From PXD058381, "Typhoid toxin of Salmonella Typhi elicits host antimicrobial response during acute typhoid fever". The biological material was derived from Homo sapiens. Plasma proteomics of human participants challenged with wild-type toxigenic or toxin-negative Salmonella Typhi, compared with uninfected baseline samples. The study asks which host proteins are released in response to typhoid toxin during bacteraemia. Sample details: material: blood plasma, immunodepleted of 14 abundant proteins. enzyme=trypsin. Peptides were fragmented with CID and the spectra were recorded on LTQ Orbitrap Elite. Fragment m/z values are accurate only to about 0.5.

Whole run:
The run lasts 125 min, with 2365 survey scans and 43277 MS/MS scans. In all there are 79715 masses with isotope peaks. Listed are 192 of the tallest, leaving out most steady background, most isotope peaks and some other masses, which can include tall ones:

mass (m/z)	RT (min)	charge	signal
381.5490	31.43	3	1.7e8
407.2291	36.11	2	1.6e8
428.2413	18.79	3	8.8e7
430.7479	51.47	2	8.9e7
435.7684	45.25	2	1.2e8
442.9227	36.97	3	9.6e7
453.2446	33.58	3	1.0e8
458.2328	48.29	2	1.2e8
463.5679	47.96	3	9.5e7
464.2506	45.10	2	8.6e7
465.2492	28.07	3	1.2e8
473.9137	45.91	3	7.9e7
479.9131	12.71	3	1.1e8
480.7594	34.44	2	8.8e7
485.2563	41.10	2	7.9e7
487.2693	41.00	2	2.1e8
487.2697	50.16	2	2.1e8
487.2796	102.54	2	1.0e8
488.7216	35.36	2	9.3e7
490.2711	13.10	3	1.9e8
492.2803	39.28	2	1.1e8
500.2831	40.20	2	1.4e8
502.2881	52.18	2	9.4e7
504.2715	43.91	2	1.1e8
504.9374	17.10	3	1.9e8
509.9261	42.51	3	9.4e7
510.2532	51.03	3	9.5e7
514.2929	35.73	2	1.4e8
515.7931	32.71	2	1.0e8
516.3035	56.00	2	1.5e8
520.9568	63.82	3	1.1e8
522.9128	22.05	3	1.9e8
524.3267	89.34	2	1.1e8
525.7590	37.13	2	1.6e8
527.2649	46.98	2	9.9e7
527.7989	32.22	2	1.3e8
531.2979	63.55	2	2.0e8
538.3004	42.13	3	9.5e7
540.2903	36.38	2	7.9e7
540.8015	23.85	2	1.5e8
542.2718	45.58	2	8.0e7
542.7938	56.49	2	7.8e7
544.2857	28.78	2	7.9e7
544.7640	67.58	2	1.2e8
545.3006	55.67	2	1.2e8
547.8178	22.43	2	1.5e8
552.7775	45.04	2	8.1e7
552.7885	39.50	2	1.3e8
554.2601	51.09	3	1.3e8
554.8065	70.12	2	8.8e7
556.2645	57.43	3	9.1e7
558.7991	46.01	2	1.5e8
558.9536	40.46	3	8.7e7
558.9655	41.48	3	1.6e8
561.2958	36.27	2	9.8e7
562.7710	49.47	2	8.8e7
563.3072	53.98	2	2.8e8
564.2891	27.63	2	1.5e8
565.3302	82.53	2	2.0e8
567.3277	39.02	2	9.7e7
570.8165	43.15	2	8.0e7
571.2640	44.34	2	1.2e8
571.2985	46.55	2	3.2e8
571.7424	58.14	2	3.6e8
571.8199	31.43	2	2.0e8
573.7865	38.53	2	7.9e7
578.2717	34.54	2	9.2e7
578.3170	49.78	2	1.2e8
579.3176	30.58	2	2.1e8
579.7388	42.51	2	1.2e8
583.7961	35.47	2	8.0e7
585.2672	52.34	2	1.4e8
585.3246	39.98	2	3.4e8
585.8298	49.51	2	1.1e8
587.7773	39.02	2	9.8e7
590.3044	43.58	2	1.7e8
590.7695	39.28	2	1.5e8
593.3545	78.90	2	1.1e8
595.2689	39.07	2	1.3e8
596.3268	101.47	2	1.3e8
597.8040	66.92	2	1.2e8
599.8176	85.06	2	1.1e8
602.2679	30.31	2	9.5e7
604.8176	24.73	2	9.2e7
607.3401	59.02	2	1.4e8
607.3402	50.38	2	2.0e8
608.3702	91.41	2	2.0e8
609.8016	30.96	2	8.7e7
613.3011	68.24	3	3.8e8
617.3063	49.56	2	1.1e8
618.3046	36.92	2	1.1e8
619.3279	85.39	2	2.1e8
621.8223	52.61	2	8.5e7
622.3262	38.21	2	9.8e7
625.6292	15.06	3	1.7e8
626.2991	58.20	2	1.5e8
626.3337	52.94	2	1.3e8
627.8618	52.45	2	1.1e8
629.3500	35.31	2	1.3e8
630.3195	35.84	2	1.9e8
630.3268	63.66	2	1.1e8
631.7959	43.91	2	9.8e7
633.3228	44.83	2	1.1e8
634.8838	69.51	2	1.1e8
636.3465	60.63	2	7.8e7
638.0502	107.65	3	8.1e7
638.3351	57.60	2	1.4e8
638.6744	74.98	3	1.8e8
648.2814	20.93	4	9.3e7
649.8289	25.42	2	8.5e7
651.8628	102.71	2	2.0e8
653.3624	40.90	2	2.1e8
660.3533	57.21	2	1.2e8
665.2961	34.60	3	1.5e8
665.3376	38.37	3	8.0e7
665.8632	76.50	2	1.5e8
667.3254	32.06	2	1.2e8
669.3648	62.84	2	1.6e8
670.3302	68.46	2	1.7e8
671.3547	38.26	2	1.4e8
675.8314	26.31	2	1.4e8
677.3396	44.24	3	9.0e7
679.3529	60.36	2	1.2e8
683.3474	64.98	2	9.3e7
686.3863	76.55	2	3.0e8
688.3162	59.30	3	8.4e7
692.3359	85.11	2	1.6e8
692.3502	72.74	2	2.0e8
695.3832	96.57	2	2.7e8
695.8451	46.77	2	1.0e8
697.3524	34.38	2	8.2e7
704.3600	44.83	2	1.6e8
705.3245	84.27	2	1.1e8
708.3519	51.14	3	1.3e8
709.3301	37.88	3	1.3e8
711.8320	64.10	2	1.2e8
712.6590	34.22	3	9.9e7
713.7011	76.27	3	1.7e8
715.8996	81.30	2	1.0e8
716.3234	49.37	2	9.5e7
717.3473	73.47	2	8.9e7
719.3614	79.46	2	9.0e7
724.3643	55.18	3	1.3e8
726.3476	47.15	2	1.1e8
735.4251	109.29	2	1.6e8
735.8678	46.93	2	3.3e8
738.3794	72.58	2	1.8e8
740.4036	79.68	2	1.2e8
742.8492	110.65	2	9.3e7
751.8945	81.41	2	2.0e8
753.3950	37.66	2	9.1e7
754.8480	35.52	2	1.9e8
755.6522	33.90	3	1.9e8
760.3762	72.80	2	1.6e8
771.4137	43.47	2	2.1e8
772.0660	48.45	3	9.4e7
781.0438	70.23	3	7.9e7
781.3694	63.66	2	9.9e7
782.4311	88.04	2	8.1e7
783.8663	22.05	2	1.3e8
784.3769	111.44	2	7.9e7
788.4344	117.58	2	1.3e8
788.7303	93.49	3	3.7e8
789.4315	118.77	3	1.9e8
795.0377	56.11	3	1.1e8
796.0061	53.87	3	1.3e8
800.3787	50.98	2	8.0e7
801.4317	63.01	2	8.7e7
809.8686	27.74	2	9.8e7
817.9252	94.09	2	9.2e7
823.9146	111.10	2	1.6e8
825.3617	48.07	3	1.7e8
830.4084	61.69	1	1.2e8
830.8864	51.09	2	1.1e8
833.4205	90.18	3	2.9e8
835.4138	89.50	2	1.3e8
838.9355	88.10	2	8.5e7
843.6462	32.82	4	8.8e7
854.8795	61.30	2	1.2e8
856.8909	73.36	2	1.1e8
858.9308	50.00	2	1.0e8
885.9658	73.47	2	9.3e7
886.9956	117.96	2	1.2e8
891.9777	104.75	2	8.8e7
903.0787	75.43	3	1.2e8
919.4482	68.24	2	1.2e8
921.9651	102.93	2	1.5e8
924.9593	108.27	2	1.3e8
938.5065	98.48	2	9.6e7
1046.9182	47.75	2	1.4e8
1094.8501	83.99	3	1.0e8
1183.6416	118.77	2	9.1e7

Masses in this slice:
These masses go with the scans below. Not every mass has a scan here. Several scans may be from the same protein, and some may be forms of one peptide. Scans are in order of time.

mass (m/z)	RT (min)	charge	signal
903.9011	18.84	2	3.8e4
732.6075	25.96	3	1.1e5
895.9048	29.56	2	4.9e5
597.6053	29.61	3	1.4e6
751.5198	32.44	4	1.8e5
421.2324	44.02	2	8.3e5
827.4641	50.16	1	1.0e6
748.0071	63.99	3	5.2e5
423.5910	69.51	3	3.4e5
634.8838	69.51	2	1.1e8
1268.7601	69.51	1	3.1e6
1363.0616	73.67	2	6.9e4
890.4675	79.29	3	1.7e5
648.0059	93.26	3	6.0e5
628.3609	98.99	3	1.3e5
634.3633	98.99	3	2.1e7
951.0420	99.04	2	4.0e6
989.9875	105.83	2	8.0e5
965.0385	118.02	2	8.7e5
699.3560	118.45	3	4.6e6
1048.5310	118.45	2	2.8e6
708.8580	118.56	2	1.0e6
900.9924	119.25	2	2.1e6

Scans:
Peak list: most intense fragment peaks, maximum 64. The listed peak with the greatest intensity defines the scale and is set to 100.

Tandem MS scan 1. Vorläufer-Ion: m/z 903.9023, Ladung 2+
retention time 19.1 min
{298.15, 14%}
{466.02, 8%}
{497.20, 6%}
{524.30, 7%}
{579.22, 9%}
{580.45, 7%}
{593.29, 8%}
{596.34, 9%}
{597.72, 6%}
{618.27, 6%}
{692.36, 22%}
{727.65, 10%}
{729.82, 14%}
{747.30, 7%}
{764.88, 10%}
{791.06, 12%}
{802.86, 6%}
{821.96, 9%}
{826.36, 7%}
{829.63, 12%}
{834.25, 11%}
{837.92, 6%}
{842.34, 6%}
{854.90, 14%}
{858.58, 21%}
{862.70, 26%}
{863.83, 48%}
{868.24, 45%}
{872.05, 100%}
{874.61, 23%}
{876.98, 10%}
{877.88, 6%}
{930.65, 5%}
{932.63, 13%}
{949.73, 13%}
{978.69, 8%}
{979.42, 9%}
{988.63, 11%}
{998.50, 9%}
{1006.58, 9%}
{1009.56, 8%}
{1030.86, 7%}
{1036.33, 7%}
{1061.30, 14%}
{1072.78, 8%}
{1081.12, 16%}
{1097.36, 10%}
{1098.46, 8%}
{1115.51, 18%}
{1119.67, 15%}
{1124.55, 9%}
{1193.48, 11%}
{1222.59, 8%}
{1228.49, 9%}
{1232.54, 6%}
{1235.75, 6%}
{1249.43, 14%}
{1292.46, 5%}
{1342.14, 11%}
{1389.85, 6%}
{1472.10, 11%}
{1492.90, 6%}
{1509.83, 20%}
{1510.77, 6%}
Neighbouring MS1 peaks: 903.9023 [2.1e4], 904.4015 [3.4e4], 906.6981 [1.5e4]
Top hit: C[Carbamidomethyl]HTC[Carbamidomethyl]QNGGTVILM[Oxidation]DGK - probable, 90%
Source protein: Complement component C9 (C9, P02748)
What each peak is:
298.15  b2
579.22  y5
692.36  y6
858.58  b7
874.61  y8-18
932.63  y9-17
949.73  y9
998.50  b9-18
1006.58  y10
1097.36  b10-18
1115.51  b10
1228.49  b11
1492.90  y14-17
1509.83  y14
1510.77  y14 13C

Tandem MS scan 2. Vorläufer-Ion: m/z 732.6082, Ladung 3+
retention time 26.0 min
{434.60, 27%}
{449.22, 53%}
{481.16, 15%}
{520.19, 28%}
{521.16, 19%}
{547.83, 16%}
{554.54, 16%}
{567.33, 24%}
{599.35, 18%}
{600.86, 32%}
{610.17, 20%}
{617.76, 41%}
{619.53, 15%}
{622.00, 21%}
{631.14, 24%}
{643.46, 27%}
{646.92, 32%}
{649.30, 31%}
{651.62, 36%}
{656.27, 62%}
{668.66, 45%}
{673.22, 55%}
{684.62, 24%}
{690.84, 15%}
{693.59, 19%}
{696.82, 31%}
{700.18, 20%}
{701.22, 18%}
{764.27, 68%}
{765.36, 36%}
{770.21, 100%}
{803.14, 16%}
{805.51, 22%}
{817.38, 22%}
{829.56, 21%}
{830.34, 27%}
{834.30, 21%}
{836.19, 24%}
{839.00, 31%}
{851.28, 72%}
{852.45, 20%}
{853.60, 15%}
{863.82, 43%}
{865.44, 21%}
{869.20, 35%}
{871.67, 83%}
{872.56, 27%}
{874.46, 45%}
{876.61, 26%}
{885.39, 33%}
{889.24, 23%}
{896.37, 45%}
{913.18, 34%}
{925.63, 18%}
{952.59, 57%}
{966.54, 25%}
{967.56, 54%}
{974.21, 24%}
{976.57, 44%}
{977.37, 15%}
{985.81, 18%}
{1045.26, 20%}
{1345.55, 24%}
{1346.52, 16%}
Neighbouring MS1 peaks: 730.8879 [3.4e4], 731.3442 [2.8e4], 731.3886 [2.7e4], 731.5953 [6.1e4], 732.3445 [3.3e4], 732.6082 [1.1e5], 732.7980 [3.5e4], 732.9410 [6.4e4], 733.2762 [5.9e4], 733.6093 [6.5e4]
Top hit: LLC[Carbamidomethyl]N[Ammonia-loss]GDNDC[Carbamidomethyl]GDQSDEANC[Carbamidomethyl]R - possible, 40%; or LLC[Carbamidomethyl]NGDN[Ammonia-loss]DC[Carbamidomethyl]GDQSDEANC[Carbamidomethyl]R - unlikely, 30%
Positional isomers that this scan does not fully resolve.
Source protein: Complement component C8 beta chain (C8B, P07358), if the peptide is right
What each peak is for the first candidate:
449.22  y3
520.19  y4
547.83  y9^2
567.33  y10-18^2
649.30  y5
656.27  b6 or y11^2
673.22  b12^2
764.27  y6
765.36  y6 13C
834.30  y7-17
839.00  b15^2
851.28  y7
852.45  y7 13C
865.44  b16-18^2
874.46  b16^2
885.39  b8
985.81  y17^2
1045.26  b9
1345.55  b12
1346.52  b12 13C

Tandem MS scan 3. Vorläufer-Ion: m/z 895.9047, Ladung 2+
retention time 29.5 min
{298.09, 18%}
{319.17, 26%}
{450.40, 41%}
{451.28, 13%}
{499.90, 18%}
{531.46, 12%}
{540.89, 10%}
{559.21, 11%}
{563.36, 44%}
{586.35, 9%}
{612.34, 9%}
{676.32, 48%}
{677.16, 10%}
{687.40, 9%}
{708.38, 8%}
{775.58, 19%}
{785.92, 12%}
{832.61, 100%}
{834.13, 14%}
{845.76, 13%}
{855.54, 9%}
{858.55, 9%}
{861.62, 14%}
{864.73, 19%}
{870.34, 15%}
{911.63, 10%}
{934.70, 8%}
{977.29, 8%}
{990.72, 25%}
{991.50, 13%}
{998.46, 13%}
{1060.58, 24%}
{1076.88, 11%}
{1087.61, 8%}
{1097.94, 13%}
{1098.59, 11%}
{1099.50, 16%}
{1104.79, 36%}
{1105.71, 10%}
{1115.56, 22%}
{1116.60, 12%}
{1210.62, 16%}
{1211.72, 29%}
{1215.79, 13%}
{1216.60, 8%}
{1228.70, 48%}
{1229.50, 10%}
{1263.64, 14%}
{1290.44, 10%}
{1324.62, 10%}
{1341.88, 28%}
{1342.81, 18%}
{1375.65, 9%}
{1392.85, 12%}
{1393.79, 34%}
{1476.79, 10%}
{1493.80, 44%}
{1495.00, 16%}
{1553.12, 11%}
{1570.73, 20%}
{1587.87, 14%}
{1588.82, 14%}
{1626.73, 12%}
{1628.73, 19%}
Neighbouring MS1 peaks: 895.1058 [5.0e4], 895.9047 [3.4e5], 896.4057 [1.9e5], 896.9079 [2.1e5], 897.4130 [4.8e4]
Compared with scan 1, the neutral mass is about 16.00 Da lighter. The peaks in common include scan 1's b2, b10 and b11. Shifted by that mass: that scan's y5 to 563.36, y6 to 676.32, y10 to 990.72, y14 to 1493.80.
Top hit: C[Carbamidomethyl]HTC[Carbamidomethyl]QNGGTVILMDGK - confident, 99%
Source protein: Complement component C9 (C9, P02748)
What each peak is:
298.09  b2
319.17  y3
450.40  y4
451.28  y4 13C
559.21  b4
563.36  y5
676.32  y6
677.16  y6 13C
687.40  b5
775.58  y7
858.55  b7 or y8-18
990.72  y10
998.46  b9-18
1087.61  y11-17 or a10
1098.59  b10-17
1104.79  y11
1105.71  y11 13C
1115.56  b10
1116.60  b10 13C
1210.62  b11-18
1211.72  b11-17
1215.79  y12-17
1216.60  y12-17 13C
1228.70  b11
1229.50  b11 13C
1324.62  b12-17
1341.88  b12
1342.81  b12 13C
1392.85  y13
1476.79  y14-17
1493.80  y14
1495.00  y14 13C
1570.73  b14-17
1587.87  b14
1588.82  b14 13C
1626.73  b15-18

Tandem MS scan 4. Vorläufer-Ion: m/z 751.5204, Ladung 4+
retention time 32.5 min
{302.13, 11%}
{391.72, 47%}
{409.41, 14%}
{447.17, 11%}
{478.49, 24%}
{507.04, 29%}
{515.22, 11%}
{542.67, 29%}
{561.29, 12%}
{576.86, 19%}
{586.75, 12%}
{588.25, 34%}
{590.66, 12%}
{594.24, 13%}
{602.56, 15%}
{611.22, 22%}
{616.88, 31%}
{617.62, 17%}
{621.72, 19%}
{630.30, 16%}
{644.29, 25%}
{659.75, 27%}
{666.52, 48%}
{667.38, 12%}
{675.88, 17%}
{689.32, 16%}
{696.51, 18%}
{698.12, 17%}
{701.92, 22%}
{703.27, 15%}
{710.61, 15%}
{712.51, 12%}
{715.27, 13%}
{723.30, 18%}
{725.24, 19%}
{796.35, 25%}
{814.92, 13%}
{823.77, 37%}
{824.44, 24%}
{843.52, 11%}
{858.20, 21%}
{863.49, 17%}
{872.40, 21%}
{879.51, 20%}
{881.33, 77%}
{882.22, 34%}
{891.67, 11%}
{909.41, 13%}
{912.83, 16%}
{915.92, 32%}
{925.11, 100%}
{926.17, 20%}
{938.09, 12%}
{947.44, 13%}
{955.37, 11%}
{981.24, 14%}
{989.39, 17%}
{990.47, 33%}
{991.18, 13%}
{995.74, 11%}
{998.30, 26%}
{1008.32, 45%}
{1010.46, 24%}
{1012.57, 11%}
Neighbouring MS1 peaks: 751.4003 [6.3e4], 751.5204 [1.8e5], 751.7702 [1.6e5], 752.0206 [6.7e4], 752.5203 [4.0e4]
Top hit: C[Carbamidomethyl]NGDNDC[Carbamidomethyl]GDFSDEDDC[Carbamidomethyl]ESEPRPPC[Carbamidomethyl]R - confident, 99%
Source protein: Complement component C9 (C9, P02748)
What each peak is:
391.72  y6^2
447.17  b4
561.29  b5
588.25  y14^3
616.88  y15^3
823.77  y13^2
881.33  y14^2
925.11  y15^2
998.30  y8 or y16^2
1008.32  b9

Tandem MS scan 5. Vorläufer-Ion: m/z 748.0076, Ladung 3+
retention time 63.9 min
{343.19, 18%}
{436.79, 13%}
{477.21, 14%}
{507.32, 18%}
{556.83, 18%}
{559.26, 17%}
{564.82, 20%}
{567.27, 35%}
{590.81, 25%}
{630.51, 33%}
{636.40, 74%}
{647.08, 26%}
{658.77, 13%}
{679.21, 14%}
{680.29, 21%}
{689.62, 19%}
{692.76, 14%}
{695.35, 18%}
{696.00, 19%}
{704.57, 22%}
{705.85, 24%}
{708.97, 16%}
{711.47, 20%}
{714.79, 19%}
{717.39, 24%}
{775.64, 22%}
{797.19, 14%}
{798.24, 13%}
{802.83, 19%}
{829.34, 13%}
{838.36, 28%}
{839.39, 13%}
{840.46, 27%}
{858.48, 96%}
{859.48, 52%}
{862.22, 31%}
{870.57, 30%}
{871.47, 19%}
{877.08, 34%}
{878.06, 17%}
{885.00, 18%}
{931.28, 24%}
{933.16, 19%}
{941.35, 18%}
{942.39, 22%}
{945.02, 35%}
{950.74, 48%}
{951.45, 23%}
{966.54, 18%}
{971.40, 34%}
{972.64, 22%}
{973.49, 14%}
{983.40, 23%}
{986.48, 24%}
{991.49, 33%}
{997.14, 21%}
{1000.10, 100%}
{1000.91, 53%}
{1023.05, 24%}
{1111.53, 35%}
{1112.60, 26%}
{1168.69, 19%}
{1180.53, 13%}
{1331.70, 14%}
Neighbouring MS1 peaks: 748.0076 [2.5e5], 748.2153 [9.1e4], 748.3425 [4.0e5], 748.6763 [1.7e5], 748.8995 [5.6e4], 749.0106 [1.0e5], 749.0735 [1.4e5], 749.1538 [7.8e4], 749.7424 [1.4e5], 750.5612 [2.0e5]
Top hit: [Formyl]-KC[Carbamidomethyl]SYTEDAQC[Carbamidomethyl]IDGTIEVPK - possible, 45%; or KC[Carbamidomethyl]S[Formyl]YTEDAQC[Carbamidomethyl]IDGTIEVPK - unlikely, 20%; or K[Formyl]C[Carbamidomethyl]SYTEDAQC[Carbamidomethyl]IDGTIEVPK - unlikely, 15%
Positional isomers that this scan does not fully resolve.
Source protein: Beta-2-glycoprotein 1 (APOH, P02749), if the peptide is right
What each peak is for the first candidate:
343.19  y3
567.27  b4
630.51  y11^2
636.40  b10^2
692.76  b11^2
797.19  b6
838.36  y15^2
840.46  y8-18
858.48  y8
859.48  y8 13C
877.08  b15-18^2
950.74  b16^2
971.40  y9
983.40  b8
1000.10  b17^2
1111.53  b9
1112.60  b9 13C

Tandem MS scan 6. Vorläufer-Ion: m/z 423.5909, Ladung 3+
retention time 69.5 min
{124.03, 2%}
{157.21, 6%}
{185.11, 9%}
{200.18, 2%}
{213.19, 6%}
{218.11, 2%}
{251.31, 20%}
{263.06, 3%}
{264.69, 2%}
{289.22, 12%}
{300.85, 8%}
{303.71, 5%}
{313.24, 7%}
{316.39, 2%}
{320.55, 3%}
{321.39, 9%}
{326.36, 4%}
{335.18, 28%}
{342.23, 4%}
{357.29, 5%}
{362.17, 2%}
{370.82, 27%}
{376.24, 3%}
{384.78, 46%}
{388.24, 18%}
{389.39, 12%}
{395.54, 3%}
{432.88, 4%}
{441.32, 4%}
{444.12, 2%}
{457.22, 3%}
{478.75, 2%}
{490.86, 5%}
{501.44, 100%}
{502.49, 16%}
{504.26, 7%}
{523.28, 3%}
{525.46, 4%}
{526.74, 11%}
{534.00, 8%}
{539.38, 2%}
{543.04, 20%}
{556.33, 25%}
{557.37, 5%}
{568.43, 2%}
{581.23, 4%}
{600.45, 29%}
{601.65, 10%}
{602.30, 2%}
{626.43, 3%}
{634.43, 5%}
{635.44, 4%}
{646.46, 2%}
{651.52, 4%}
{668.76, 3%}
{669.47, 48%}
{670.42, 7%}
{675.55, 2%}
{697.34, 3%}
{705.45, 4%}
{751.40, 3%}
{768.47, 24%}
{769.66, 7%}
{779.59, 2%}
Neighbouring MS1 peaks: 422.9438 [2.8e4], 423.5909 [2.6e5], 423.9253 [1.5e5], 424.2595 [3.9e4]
Top hit: ALQDQLVLVAAK - confident, 99%
Source protein: Angiotensinogen (AGT, P01019)
What each peak is:
185.11  b2
200.18  y2-18
251.31  y5^2
289.22  y3
300.85  y6^2
313.24  b3
335.18  b6^2
357.29  y7^2
384.78  b7^2
388.24  y4
441.32  b8^2
490.86  b9^2
501.44  y5
502.49  y5 13C
526.74  b10^2
543.04  y10^2
556.33  b5
557.37  b5 13C
600.45  y6
601.65  y6 13C
669.47  b6
670.42  b6 13C
768.47  b7
769.66  b7 13C

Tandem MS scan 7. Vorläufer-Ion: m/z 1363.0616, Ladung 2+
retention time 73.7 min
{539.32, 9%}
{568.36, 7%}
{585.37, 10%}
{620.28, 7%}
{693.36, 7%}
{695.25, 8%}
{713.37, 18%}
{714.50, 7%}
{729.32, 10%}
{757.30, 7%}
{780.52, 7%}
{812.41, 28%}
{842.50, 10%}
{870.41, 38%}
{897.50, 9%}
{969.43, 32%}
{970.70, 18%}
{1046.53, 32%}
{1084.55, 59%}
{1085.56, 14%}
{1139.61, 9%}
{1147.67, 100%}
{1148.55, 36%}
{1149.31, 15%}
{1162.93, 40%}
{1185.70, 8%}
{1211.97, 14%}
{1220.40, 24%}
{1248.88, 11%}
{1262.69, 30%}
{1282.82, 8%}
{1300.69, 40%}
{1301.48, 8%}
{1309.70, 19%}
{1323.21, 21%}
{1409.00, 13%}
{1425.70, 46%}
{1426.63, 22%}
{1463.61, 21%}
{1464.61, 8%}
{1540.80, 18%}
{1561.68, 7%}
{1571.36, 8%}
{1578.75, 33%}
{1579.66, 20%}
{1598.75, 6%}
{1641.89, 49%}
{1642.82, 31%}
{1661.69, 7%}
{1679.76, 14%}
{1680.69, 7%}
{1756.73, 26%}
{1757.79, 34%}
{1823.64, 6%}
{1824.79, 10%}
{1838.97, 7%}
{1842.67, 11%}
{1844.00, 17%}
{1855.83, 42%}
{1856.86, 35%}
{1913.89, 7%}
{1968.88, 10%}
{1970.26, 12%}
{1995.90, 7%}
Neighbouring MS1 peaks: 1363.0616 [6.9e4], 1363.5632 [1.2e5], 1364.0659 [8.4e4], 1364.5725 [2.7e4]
Top hit: GNDDHW[Dioxidation]IVDTDYDTYAVQYSC[Carbamidomethyl]R - probable, 90%
Source protein: Retinol-binding protein 4 (RBP4, P02753)
What each peak is:
539.32  b5
568.36  y4-17
585.37  y4
695.25  y5-18
713.37  y5
714.50  y5 13C
729.32  a6
757.30  b6
812.41  y6
842.50  a7
870.41  b7
969.43  b8
1046.53  y8
1084.55  b9
1085.56  b9 13C
1147.67  y9
1148.55  y9 13C
1162.93  y18^2
1185.70  b10
1220.40  y19^2
1262.69  y10
1300.69  b11
1425.70  y11
1426.63  y11 13C
1463.61  b12
1464.61  b12 13C
1540.80  y12
1561.68  b13-17
1578.75  b13
1579.66  b13 13C
1641.89  y13
1642.82  y13 13C
1661.69  b14-18
1679.76  b14
1680.69  b14 13C
1756.73  y14
1757.79  y14 13C
1824.79  b15-18
1838.97  y15-17
1842.67  b15
1855.83  y15
1856.86  y15 13C
1913.89  b16
1968.88  y16
1995.90  b17-17

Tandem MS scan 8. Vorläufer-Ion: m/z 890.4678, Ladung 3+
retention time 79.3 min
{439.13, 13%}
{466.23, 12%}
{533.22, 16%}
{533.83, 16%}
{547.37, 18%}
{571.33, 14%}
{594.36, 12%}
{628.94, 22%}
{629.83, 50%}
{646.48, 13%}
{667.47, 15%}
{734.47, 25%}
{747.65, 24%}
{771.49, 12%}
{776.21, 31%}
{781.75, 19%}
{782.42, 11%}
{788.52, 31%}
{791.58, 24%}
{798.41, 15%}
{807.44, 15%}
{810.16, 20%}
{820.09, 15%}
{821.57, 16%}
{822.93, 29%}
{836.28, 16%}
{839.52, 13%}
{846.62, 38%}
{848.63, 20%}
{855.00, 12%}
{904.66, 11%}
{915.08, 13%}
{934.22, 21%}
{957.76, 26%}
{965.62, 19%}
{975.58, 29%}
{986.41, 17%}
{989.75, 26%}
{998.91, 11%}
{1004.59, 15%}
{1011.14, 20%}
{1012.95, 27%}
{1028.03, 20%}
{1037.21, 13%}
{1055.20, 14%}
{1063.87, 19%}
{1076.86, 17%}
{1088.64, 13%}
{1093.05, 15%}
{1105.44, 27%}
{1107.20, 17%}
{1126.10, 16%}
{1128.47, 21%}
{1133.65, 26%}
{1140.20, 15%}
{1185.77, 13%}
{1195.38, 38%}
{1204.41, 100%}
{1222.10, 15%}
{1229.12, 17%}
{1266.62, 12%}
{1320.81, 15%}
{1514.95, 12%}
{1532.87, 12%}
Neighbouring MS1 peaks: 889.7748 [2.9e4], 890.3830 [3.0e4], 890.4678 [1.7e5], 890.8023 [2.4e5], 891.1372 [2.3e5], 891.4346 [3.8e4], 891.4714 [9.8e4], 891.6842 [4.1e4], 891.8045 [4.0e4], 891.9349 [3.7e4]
Top hit: EPTESTQQLNKPEVLEVTLNRPF - confident, 99%
Source protein: Angiotensinogen (AGT, P01019)
What each peak is:
533.22  y4
628.94  b11^2
646.48  y5
747.65  y6
771.49  y13^2
781.75  y20^3
791.58  b14^2
846.62  y7
975.58  y8
1012.95  b18^2 or y17^2
1063.87  y18^2
1088.64  y9
1107.20  y19^2
1126.10  b20^2
1128.47  b10
1195.38  b21-18^2
1204.41  b21^2
1222.10  y21^2

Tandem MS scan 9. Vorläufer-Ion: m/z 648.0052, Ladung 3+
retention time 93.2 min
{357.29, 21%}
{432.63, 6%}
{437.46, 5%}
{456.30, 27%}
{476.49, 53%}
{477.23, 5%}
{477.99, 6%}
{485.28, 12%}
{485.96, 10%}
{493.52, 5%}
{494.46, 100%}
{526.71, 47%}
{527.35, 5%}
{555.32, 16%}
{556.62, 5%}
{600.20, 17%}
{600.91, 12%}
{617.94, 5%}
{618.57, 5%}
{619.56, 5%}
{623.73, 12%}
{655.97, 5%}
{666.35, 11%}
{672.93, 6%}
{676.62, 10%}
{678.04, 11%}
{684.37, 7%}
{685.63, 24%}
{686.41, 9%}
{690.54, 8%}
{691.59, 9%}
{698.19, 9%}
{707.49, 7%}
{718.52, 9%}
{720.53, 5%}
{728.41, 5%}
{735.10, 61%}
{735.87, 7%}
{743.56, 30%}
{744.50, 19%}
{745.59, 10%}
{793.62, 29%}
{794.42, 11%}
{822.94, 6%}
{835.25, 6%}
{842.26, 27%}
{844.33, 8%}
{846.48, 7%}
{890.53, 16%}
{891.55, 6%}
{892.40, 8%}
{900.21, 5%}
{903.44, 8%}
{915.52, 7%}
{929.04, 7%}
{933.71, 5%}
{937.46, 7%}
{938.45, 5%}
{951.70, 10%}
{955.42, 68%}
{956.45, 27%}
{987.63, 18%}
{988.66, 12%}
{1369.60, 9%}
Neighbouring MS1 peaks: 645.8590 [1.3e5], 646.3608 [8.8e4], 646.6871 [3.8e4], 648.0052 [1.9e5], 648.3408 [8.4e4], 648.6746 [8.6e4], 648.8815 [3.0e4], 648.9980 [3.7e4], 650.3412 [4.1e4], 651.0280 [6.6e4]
Top hit: [Formyl]-TC[Carbamidomethyl]PKPDDLPFSTVVPLK - possible, 45%; or TC[Carbamidomethyl]PK[Formyl]PDDLPFSTVVPLK - unlikely, 10%
Positional isomers that this scan does not fully resolve.
Source protein: Beta-2-glycoprotein 1 (APOH, P02749), if the peptide is right
What each peak is for the first candidate:
357.29  y3
456.30  y4
485.28  y9-18^2
494.46  y9^2
526.71  b9^2
555.32  y5
600.20  b10^2
666.35  y12^2
735.10  b13-18^2
743.56  y7
793.62  b14^2
842.26  b7
890.53  y8
891.55  y8 13C
937.46  b8-18
955.42  b8
956.45  b8 13C
987.63  y9
988.66  y9 13C
1369.60  b12-18

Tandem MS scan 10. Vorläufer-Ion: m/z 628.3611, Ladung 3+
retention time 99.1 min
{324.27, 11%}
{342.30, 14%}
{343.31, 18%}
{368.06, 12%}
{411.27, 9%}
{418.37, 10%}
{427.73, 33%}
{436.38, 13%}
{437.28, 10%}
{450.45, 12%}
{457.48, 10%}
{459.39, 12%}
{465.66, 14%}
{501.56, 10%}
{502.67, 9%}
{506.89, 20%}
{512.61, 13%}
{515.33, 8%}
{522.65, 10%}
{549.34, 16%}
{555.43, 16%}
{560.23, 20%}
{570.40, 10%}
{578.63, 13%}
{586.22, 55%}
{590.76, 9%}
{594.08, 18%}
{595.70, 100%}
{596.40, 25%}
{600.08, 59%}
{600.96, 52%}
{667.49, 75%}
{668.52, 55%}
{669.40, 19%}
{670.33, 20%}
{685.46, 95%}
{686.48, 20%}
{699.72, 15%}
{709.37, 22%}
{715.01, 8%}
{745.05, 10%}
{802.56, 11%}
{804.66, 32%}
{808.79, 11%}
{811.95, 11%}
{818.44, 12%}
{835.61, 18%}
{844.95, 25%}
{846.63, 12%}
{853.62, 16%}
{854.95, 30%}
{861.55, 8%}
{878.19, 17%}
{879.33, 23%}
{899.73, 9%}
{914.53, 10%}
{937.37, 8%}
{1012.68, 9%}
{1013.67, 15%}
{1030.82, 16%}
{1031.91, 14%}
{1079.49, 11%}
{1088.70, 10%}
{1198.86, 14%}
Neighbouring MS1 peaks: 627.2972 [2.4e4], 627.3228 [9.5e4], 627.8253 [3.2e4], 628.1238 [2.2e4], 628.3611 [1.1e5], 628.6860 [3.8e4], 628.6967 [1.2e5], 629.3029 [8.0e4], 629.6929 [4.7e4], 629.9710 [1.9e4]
Top hit: KFIC[Carbamidomethyl]PLT[Dehydrated]GLWPINTLK - possible, 55%; or KFIC[Carbamidomethyl]PLTGLWPINT[Dehydrated]LK - unlikely, 15%
Positional isomers that this scan does not fully resolve.
Source protein: Beta-2-glycoprotein 1 (APOH, P02749), if the peptide is right
What each peak is for the first candidate:
343.31  y6^2 or y3-18
436.38  y7^2
450.45  b8^2
506.89  b9^2
549.34  b4
570.40  y5-18
600.08  b10^2
667.49  y6-18 or y12^2
685.46  y6
686.48  y6 13C
804.66  y14^2
878.19  y15^2
1012.68  b9

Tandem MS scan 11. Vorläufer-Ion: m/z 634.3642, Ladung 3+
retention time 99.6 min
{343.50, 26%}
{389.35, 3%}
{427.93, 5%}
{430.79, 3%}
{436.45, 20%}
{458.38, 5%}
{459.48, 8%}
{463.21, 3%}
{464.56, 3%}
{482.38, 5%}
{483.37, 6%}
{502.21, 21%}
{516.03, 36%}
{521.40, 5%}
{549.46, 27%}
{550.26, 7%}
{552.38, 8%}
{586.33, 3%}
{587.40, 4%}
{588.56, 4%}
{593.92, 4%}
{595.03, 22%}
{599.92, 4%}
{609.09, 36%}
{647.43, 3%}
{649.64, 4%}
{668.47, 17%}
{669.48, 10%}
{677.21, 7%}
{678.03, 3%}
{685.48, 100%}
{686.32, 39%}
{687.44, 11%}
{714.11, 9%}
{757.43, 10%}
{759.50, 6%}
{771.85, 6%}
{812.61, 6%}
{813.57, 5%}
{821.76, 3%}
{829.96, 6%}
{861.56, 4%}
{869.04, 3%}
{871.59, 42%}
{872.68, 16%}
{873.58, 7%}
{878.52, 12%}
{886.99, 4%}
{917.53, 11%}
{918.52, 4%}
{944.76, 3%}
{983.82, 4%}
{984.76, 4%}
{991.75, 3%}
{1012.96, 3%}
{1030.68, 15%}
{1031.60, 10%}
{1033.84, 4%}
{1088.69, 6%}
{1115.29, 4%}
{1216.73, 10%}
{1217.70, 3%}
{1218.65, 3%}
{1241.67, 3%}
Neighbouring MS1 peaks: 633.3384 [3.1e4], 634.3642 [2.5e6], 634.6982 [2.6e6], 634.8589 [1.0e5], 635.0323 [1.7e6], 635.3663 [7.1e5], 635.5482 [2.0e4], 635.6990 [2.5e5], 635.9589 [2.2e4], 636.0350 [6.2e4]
Top hit: KFIC[Carbamidomethyl]PLTGLWPINTLK - confident, 99%
Source protein: Beta-2-glycoprotein 1 (APOH, P02749)
What each peak is:
343.50  y6^2
389.35  b3
430.79  b7^2
436.45  y7^2
459.48  b8^2
516.03  b9^2
549.46  b4
588.56  y5
609.09  b10^2
668.47  y6-17 or y12-17^2
677.21  y12^2
685.48  y6
686.32  y6 13C
714.11  b12^2
759.50  b6
821.76  b14^2
871.59  y7
872.68  y7 13C
886.99  y15^2
917.53  b8
918.52  b8 13C
984.76  y8
1030.68  b9
1031.60  b9 13C
1216.73  b10
1217.70  b10 13C

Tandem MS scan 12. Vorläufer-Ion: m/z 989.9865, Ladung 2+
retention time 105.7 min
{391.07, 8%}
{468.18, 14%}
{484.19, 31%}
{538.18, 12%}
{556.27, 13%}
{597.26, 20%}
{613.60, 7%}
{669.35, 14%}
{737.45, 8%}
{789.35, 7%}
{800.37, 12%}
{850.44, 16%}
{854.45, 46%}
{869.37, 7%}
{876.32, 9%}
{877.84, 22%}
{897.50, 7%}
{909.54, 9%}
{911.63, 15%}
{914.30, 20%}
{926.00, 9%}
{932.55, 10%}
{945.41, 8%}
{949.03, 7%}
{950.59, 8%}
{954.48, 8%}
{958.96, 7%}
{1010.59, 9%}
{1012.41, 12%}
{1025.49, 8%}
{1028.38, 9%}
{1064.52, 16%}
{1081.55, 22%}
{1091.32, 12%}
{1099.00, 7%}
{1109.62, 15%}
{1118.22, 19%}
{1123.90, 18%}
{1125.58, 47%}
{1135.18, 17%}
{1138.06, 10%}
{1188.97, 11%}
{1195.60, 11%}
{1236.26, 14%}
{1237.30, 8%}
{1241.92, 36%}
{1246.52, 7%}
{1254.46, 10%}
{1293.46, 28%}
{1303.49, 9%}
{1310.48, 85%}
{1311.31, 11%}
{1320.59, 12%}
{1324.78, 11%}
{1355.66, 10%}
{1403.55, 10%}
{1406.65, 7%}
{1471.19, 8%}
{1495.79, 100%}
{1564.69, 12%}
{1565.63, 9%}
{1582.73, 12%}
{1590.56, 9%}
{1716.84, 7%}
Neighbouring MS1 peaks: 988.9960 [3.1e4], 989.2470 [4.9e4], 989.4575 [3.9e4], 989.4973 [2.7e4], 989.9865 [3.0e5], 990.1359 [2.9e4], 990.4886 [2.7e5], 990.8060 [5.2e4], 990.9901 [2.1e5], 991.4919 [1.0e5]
Top hit: E[Dehydrated]LTTEIDNNIEQISSYK - possible, 45%; or ELTT[Dehydrated]EIDNNIEQISSYK - unlikely, 15%; or ELT[Dehydrated]TEIDNNIEQISSYK - unlikely, 15%; or ELTTE[Dehydrated]IDNNIEQISSYK - unlikely, 10%
Positional isomers that this scan does not fully resolve.
Source protein: Keratin, type I cytoskeletal 10 (KRT10, P13645) (or a close relative), a common contaminant
What each peak is for the first candidate:
484.19  y4
538.18  b5-18
556.27  b5
597.26  y5
669.35  b6
854.45  y7
877.84  y15^2
950.59  y8-17
1012.41  b9
1064.52  y9-17
1081.55  y9
1125.58  b10
1195.60  y10
1254.46  b11
1310.48  y11
1311.31  y11 13C
1406.65  y12-17
1495.79  b13
1564.69  b14-18
1565.63  b14-18 13C
1582.73  b14

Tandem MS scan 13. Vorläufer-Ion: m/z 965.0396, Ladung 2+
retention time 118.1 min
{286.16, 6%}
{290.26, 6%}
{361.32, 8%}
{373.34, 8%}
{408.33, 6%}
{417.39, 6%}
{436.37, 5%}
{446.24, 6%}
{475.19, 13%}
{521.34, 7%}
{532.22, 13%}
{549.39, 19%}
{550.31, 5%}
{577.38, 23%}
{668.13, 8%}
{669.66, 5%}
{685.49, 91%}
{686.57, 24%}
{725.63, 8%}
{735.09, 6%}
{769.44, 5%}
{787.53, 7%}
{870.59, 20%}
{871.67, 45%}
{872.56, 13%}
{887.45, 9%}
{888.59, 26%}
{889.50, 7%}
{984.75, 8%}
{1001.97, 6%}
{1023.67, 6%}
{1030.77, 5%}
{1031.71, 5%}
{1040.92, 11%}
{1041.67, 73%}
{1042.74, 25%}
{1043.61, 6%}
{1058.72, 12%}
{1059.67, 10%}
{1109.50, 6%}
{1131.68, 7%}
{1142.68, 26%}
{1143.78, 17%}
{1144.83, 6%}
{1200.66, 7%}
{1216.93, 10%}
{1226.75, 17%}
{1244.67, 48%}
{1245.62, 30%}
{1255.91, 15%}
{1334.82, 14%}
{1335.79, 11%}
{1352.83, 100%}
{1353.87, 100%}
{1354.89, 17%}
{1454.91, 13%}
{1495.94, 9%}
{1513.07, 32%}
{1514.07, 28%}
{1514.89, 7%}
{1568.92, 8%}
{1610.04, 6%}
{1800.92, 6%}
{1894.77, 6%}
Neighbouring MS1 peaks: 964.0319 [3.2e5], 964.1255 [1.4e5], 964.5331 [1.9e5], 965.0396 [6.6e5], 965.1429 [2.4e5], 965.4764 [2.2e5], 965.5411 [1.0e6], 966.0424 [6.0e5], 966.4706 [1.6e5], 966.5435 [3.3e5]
Against scan 11, this peptide measures about 27.99 Da heavier. Recurring here: that scan's y6, y7, y8 and y15^2. Moved by the same mass: that scan's b3 to 417.39, b4 to 577.38, b6 to 787.53, b9 to 1058.72, b10 to 1244.67.
Top hit: [Formyl]-KFIC[Carbamidomethyl]PLTGLWPINTLK - probable, 85%
Source protein: Beta-2-glycoprotein 1 (APOH, P02749)
What each peak is:
286.16  b2-18
361.32  y3
417.39  b3
475.19  y4
549.39  a4
577.38  b4
668.13  y12-18^2
685.49  y6
686.57  y6 13C
769.44  b6-18
787.53  b6
870.59  b7-18
871.67  y7
872.56  y7 13C
887.45  y15^2
888.59  b7
889.50  b7 13C
984.75  y8
1023.67  y9-18
1041.67  y9
1042.74  y9 13C
1058.72  b9
1059.67  b9 13C
1142.68  y10
1143.78  y10 13C
1226.75  b10-18
1244.67  b10
1245.62  b10 13C
1255.91  y11
1334.82  y12-18
1335.79  y12-18 13C
1352.83  y12
1353.87  y12 13C
1454.91  b12
1495.94  y13-17
1513.07  y13
1514.07  y13 13C
1568.92  b13

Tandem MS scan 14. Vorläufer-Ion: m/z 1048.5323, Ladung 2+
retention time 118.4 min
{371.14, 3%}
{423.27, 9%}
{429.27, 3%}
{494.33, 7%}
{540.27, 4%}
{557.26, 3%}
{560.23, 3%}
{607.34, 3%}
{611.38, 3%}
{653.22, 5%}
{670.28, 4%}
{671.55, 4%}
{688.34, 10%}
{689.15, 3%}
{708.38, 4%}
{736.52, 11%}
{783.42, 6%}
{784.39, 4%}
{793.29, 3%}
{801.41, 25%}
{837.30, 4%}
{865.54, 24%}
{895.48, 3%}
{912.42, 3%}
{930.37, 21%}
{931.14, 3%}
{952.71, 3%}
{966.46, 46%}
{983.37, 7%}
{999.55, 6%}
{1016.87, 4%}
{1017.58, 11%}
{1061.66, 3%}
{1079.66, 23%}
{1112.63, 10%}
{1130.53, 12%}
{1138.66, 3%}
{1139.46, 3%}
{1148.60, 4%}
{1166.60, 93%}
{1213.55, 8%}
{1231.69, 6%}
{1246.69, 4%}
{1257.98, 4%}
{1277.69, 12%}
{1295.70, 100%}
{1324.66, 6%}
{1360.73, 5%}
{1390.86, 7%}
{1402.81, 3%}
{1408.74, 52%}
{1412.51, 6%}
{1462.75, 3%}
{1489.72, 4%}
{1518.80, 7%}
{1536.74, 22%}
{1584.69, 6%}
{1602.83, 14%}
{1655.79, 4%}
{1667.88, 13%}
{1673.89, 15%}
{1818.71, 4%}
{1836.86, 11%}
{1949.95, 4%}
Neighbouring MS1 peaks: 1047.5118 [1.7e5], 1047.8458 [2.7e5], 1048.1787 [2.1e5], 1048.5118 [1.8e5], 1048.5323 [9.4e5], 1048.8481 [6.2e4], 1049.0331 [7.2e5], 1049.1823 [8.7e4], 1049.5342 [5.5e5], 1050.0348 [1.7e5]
Top hit: ADLEMQIESLTEELAYLK - confident, 99%
Source protein: Keratin, type I cytoskeletal 10 (KRT10, P13645) (or a close relative), a common contaminant
What each peak is:
423.27  y3
429.27  b4
494.33  y4
540.27  y9^2
560.23  b5
607.34  y5
670.28  b6-18
688.34  b6
689.15  b6 13C
736.52  y6
783.42  b7-18
801.41  b7
865.54  y7
912.42  b8-18
930.37  b8
966.46  y8
999.55  b9-18
1017.58  b9
1061.66  y9-18
1079.66  y9
1112.63  b10-18
1130.53  b10
1148.60  y10-18
1166.60  y10
1213.55  b11-18
1231.69  b11
1277.69  y11-18
1295.70  y11
1360.73  b12
1390.86  y12-18
1408.74  y12
1489.72  b13
1518.80  y13-18
1536.74  y13
1584.69  b14-18
1602.83  b14
1655.79  b15-18
1667.88  y14
1673.89  b15
1836.86  b16
1949.95  b17

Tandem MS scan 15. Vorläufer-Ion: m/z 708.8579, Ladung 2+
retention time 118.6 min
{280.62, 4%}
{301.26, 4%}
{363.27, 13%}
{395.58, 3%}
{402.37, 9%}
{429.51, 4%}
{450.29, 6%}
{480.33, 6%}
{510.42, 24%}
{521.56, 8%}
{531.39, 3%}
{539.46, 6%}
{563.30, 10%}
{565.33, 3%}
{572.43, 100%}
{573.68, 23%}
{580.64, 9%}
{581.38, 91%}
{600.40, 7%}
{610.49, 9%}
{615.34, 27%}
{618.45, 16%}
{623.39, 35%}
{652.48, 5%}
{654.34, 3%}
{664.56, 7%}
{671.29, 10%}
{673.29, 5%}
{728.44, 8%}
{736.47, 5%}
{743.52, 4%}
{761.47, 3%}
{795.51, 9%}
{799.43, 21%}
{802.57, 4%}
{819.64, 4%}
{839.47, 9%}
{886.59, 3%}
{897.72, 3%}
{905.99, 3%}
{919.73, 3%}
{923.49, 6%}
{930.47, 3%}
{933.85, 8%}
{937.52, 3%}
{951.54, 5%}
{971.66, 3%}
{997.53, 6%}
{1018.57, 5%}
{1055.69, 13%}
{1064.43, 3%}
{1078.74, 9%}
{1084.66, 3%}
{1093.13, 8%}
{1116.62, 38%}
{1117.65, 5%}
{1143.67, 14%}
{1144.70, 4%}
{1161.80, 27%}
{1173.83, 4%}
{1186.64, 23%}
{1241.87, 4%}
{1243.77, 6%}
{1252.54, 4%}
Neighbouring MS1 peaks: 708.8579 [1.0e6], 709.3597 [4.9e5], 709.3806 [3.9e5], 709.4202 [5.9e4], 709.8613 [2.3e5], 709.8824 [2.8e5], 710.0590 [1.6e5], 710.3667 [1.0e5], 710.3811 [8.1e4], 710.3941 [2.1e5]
Top hit: [Formyl]-FYYLIASETPGK - probable, 90%
Source protein: Kallistatin (SERPINA4, P29622)
What each peak is:
301.26  y3
402.37  y4
531.39  y5
600.40  y6-18
615.34  b4
618.45  y6
728.44  b5
799.43  b6
802.57  y8
886.59  b7
997.53  b8-18
1078.74  y10
1116.62  b9
1117.65  b9 13C
1241.87  y11

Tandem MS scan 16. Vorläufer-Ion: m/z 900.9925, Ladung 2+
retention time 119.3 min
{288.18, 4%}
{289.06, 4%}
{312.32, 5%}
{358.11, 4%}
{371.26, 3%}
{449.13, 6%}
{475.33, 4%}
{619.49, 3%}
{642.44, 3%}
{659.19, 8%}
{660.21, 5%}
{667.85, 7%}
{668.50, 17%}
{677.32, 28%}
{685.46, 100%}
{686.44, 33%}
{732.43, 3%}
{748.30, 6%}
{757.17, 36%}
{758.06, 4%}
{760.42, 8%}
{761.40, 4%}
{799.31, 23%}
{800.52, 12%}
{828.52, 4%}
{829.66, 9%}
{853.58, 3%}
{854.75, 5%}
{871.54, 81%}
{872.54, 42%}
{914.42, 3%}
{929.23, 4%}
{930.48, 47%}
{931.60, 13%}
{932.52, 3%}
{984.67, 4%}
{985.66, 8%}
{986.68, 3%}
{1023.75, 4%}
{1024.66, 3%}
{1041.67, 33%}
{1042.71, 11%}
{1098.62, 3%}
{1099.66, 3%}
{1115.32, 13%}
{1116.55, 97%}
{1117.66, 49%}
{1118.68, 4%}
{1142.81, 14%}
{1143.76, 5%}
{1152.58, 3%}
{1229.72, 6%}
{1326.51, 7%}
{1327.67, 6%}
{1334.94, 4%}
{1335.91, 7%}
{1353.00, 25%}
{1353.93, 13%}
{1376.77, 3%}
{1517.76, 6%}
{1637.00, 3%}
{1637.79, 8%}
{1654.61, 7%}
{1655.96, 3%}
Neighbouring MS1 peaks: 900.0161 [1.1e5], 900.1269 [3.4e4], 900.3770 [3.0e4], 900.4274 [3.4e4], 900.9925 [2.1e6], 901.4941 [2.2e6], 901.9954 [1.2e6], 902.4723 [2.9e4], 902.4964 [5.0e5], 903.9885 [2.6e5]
Compared with scan 13, the neutral mass is about 128.09 Da lighter. Recurring here: that scan's y4, y6, y7, y8, y9, y10 and y12. Moved by the same mass: scan 13's b4 to 449.13 (b3 here), b7 to 760.42 (b6 here), b9 to 930.48 (b8 here), b10 to 1116.55 (b9 here).
Top hit: [Formyl]-FIC[Carbamidomethyl]PLTGLWPINTLK - probable, 85%
Source protein: Beta-2-glycoprotein 1 (APOH, P02749)
What each peak is:
449.13  b3
475.33  y4
677.32  y12^2
685.46  y6
686.44  y6 13C
732.43  a6
757.17  y13^2
760.42  b6
761.40  b6 13C
799.31  b7-18
853.58  y7-18
871.54  y7
872.54  y7 13C
930.48  b8
931.60  b8 13C
984.67  y8
1023.75  y9-18
1041.67  y9
1042.71  y9 13C
1098.62  b9-18
1116.55  b9
1117.66  b9 13C
1142.81  y10
1143.76  y10 13C
1334.94  y12-18
1353.00  y12
1353.93  y12 13C
1637.00  b14-18
1637.79  b14-17

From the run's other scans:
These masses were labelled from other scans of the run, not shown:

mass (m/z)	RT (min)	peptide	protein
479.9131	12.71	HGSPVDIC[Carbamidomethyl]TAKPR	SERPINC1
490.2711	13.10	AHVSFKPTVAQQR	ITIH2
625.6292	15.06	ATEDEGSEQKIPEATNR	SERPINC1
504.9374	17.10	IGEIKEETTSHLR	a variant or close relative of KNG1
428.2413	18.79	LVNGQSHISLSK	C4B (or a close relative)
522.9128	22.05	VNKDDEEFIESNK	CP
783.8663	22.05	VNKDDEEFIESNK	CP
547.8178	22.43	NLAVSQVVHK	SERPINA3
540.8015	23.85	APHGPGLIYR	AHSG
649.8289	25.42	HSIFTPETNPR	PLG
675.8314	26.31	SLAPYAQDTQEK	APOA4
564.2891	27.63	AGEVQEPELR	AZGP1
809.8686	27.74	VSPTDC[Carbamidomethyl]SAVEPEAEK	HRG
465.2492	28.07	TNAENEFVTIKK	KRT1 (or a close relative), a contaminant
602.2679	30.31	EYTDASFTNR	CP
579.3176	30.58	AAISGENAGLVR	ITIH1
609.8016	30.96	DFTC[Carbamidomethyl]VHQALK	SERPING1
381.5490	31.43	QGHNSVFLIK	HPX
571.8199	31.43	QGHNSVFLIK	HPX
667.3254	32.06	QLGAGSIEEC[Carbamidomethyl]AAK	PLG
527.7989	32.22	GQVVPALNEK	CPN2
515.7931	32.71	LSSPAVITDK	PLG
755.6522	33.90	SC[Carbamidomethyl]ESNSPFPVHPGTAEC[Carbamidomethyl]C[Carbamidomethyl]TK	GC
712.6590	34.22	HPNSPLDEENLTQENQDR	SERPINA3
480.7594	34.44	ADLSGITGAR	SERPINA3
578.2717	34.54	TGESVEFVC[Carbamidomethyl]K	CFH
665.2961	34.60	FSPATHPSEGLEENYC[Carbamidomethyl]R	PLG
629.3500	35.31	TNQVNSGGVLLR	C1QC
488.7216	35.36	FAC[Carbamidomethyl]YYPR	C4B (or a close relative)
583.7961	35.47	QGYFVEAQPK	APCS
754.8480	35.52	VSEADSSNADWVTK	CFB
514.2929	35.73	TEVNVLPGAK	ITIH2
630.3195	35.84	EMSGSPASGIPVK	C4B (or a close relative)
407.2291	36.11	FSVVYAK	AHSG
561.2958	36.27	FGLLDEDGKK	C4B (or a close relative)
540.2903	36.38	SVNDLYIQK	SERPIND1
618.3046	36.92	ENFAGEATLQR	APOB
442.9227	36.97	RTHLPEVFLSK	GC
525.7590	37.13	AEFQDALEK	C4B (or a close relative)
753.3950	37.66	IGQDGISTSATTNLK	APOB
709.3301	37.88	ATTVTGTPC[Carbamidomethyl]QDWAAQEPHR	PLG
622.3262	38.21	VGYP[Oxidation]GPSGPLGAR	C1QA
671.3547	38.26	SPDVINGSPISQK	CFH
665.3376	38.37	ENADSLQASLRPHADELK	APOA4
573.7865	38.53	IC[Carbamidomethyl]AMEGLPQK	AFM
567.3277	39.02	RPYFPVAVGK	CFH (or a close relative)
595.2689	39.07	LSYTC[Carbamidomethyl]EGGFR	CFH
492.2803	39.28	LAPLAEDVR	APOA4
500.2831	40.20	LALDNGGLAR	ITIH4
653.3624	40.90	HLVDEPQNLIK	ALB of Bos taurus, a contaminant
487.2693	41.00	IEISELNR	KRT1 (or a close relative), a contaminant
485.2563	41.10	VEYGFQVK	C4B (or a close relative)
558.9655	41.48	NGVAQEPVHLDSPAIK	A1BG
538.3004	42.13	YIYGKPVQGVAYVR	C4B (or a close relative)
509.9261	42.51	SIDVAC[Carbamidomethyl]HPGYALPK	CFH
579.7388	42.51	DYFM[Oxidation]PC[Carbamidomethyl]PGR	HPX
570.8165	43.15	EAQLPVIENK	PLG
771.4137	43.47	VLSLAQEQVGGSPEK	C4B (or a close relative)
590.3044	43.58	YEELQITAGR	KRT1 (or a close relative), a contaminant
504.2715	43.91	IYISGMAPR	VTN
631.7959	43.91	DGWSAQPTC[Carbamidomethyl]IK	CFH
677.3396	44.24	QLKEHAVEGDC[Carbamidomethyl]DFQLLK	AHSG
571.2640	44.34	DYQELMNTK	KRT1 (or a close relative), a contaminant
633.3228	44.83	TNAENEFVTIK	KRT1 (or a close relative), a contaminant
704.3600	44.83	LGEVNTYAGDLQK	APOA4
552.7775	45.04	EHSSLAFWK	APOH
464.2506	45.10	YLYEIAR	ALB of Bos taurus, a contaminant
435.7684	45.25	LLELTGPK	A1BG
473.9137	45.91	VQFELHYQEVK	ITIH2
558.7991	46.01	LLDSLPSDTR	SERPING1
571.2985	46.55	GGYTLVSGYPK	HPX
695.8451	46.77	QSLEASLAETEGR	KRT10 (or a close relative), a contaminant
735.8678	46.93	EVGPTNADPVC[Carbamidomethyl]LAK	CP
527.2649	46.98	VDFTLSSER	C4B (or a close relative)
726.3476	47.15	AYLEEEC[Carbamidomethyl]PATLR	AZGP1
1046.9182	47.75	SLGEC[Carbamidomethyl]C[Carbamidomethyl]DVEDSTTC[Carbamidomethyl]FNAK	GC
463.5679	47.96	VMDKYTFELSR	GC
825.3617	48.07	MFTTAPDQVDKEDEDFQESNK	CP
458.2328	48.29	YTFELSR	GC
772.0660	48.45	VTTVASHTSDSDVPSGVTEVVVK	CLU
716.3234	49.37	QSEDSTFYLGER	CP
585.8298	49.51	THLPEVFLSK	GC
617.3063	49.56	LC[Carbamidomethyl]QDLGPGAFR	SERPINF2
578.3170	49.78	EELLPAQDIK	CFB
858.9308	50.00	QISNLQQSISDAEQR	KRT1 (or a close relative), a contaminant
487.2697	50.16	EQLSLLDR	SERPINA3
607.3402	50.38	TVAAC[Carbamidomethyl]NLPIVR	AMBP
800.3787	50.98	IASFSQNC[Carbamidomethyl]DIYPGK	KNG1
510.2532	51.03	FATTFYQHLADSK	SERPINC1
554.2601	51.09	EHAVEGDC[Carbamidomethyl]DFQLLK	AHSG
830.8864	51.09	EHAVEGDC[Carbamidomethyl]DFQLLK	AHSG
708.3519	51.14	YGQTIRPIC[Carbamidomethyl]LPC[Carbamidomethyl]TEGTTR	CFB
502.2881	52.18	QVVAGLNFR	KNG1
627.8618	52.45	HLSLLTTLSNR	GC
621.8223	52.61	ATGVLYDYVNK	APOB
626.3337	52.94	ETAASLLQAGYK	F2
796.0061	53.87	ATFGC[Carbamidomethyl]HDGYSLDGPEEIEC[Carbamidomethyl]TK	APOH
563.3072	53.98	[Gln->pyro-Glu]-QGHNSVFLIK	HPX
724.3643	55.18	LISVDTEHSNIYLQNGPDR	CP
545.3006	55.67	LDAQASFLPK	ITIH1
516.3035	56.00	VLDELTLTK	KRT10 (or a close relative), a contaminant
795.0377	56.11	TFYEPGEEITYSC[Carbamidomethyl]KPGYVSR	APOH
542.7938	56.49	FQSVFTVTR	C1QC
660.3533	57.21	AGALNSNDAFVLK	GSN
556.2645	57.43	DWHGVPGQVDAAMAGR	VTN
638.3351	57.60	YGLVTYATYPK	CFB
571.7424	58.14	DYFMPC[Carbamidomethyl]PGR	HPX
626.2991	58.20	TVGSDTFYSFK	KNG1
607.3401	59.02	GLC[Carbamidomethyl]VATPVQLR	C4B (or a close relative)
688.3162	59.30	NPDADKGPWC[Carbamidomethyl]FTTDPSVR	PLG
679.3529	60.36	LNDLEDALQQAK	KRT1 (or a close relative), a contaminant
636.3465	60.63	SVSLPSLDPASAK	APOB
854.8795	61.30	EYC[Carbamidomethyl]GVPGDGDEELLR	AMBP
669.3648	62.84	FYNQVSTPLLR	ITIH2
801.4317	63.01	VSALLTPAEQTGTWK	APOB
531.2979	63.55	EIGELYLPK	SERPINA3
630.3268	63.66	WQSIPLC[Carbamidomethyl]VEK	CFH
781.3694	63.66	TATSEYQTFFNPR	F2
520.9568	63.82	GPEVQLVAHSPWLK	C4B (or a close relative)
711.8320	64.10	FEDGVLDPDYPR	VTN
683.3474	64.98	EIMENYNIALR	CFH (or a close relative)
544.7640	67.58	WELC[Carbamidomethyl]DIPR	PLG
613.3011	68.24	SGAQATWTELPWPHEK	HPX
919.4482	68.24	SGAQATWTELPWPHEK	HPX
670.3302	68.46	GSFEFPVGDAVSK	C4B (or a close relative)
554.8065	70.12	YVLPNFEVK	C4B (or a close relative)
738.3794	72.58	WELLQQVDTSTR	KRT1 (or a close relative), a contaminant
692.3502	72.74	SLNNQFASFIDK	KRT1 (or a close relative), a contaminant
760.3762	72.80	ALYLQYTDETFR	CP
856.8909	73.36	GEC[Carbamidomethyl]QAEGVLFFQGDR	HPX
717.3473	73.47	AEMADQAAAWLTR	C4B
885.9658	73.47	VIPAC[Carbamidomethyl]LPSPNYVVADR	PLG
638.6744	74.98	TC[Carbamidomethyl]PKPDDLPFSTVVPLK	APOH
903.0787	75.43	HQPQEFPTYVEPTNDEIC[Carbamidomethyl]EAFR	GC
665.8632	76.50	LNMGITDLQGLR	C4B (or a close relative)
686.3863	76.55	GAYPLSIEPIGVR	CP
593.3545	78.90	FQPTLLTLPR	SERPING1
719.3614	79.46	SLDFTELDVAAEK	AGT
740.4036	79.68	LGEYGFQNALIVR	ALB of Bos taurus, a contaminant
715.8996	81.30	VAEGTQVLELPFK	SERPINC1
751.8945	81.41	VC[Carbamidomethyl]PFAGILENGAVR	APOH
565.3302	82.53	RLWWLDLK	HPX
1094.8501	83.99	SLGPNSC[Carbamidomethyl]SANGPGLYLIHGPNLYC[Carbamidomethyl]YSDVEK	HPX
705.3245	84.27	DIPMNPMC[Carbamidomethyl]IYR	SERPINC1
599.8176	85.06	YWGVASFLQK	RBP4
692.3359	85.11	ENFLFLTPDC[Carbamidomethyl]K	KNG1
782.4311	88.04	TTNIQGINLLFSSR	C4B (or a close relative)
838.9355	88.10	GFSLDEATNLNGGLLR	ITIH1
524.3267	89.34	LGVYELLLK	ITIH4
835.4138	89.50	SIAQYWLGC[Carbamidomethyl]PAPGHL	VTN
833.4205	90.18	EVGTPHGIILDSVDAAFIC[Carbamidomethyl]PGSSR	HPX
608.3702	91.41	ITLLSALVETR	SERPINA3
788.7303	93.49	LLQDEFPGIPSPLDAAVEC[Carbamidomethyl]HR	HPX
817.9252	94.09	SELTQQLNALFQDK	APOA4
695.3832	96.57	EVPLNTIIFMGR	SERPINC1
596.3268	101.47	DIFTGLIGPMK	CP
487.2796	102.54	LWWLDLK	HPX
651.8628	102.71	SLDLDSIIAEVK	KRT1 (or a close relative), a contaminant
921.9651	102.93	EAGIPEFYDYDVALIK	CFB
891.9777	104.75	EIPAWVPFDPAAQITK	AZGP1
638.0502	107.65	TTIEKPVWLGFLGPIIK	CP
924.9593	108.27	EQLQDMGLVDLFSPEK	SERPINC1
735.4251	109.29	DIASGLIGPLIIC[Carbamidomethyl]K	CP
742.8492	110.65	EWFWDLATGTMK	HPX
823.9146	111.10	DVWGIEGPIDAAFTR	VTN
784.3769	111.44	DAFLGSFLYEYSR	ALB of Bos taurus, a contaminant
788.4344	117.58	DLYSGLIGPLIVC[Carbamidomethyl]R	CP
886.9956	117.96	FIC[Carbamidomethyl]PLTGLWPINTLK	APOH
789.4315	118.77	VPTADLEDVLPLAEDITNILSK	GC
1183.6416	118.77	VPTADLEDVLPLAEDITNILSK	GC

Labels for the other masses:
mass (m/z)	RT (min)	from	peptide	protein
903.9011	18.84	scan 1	C[Carbamidomethyl]HTC[Carbamidomethyl]QNGGTVILM[Oxidation]DGK	C9
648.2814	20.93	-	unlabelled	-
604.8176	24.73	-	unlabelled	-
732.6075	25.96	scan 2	LLC[Carbamidomethyl]N[Ammonia-loss]GDNDC[Carbamidomethyl]GDQSDEANC[Carbamidomethyl]R (only a guess)	C8B, if the peptide is right
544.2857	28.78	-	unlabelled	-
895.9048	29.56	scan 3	C[Carbamidomethyl]HTC[Carbamidomethyl]QNGGTVILMDGK	C9
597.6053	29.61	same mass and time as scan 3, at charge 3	C[Carbamidomethyl]HTC[Carbamidomethyl]QNGGTVILMDGK	C9
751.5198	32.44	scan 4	C[Carbamidomethyl]NGDNDC[Carbamidomethyl]GDFSDEDDC[Carbamidomethyl]ESEPRPPC[Carbamidomethyl]R	C9
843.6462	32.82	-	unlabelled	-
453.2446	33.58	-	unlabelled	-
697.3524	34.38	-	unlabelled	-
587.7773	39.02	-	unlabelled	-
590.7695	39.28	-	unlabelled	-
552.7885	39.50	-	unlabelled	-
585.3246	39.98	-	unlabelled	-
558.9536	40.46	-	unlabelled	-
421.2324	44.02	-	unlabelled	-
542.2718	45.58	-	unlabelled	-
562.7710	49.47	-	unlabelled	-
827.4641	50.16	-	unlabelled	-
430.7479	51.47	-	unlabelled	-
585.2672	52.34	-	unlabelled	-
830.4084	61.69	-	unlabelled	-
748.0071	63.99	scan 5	[Formyl]-KC[Carbamidomethyl]SYTEDAQC[Carbamidomethyl]IDGTIEVPK (only a guess)	APOH, if the peptide is right
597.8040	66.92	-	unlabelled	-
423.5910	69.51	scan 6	ALQDQLVLVAAK	AGT
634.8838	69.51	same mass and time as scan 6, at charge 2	ALQDQLVLVAAK	AGT
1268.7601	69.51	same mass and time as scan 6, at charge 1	ALQDQLVLVAAK	AGT
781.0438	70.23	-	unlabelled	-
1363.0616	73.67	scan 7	GNDDHW[Dioxidation]IVDTDYDTYAVQYSC[Carbamidomethyl]R	RBP4
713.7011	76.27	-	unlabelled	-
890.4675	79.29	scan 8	EPTESTQQLNKPEVLEVTLNRPF	AGT
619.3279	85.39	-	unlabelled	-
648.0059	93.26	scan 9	[Formyl]-TC[Carbamidomethyl]PKPDDLPFSTVVPLK (only a guess)	APOH, if the peptide is right
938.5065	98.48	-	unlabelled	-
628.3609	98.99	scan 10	KFIC[Carbamidomethyl]PLT[Dehydrated]GLWPINTLK (uncertain)	APOH, if the peptide is right
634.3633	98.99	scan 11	KFIC[Carbamidomethyl]PLTGLWPINTLK	APOH
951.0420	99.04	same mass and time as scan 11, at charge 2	KFIC[Carbamidomethyl]PLTGLWPINTLK	APOH
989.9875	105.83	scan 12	E[Dehydrated]LTTEIDNNIEQISSYK (site uncertain)	KRT10 (or a close relative), a contaminant
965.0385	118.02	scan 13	[Formyl]-KFIC[Carbamidomethyl]PLTGLWPINTLK	APOH
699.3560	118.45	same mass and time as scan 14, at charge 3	ADLEMQIESLTEELAYLK	KRT10 (or a close relative), a contaminant
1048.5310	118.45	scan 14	ADLEMQIESLTEELAYLK	KRT10 (or a close relative), a contaminant
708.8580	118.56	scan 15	[Formyl]-FYYLIASETPGK	SERPINA4
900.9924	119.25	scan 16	[Formyl]-FIC[Carbamidomethyl]PLTGLWPINTLK	APOH

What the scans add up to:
- Scans 1, 3 and 4: 2 peptides of Complement component C9 (C9, P02748). These scans cover residues 119-143 and 510-525 of its 559 residues.
- Scans 6 and 8: 2 peptides of Angiotensinogen (AGT, P01019). These scans cover residues 74-85 and 429-451 of its 476 residues.
- Scans 11, 13 and 16: 2 peptides of Beta-2-glycoprotein 1 (APOH, P02749). These scans cover residues 63-78 of its 345 residues. Scans 5, 9 and 10 may belong here too.
- Scans 12 and 14: 2 peptides of Keratin, type I cytoskeletal 10 (KRT10, P13645), a common contaminant. These scans cover residues 267-284 and 346-362 of its 584 residues.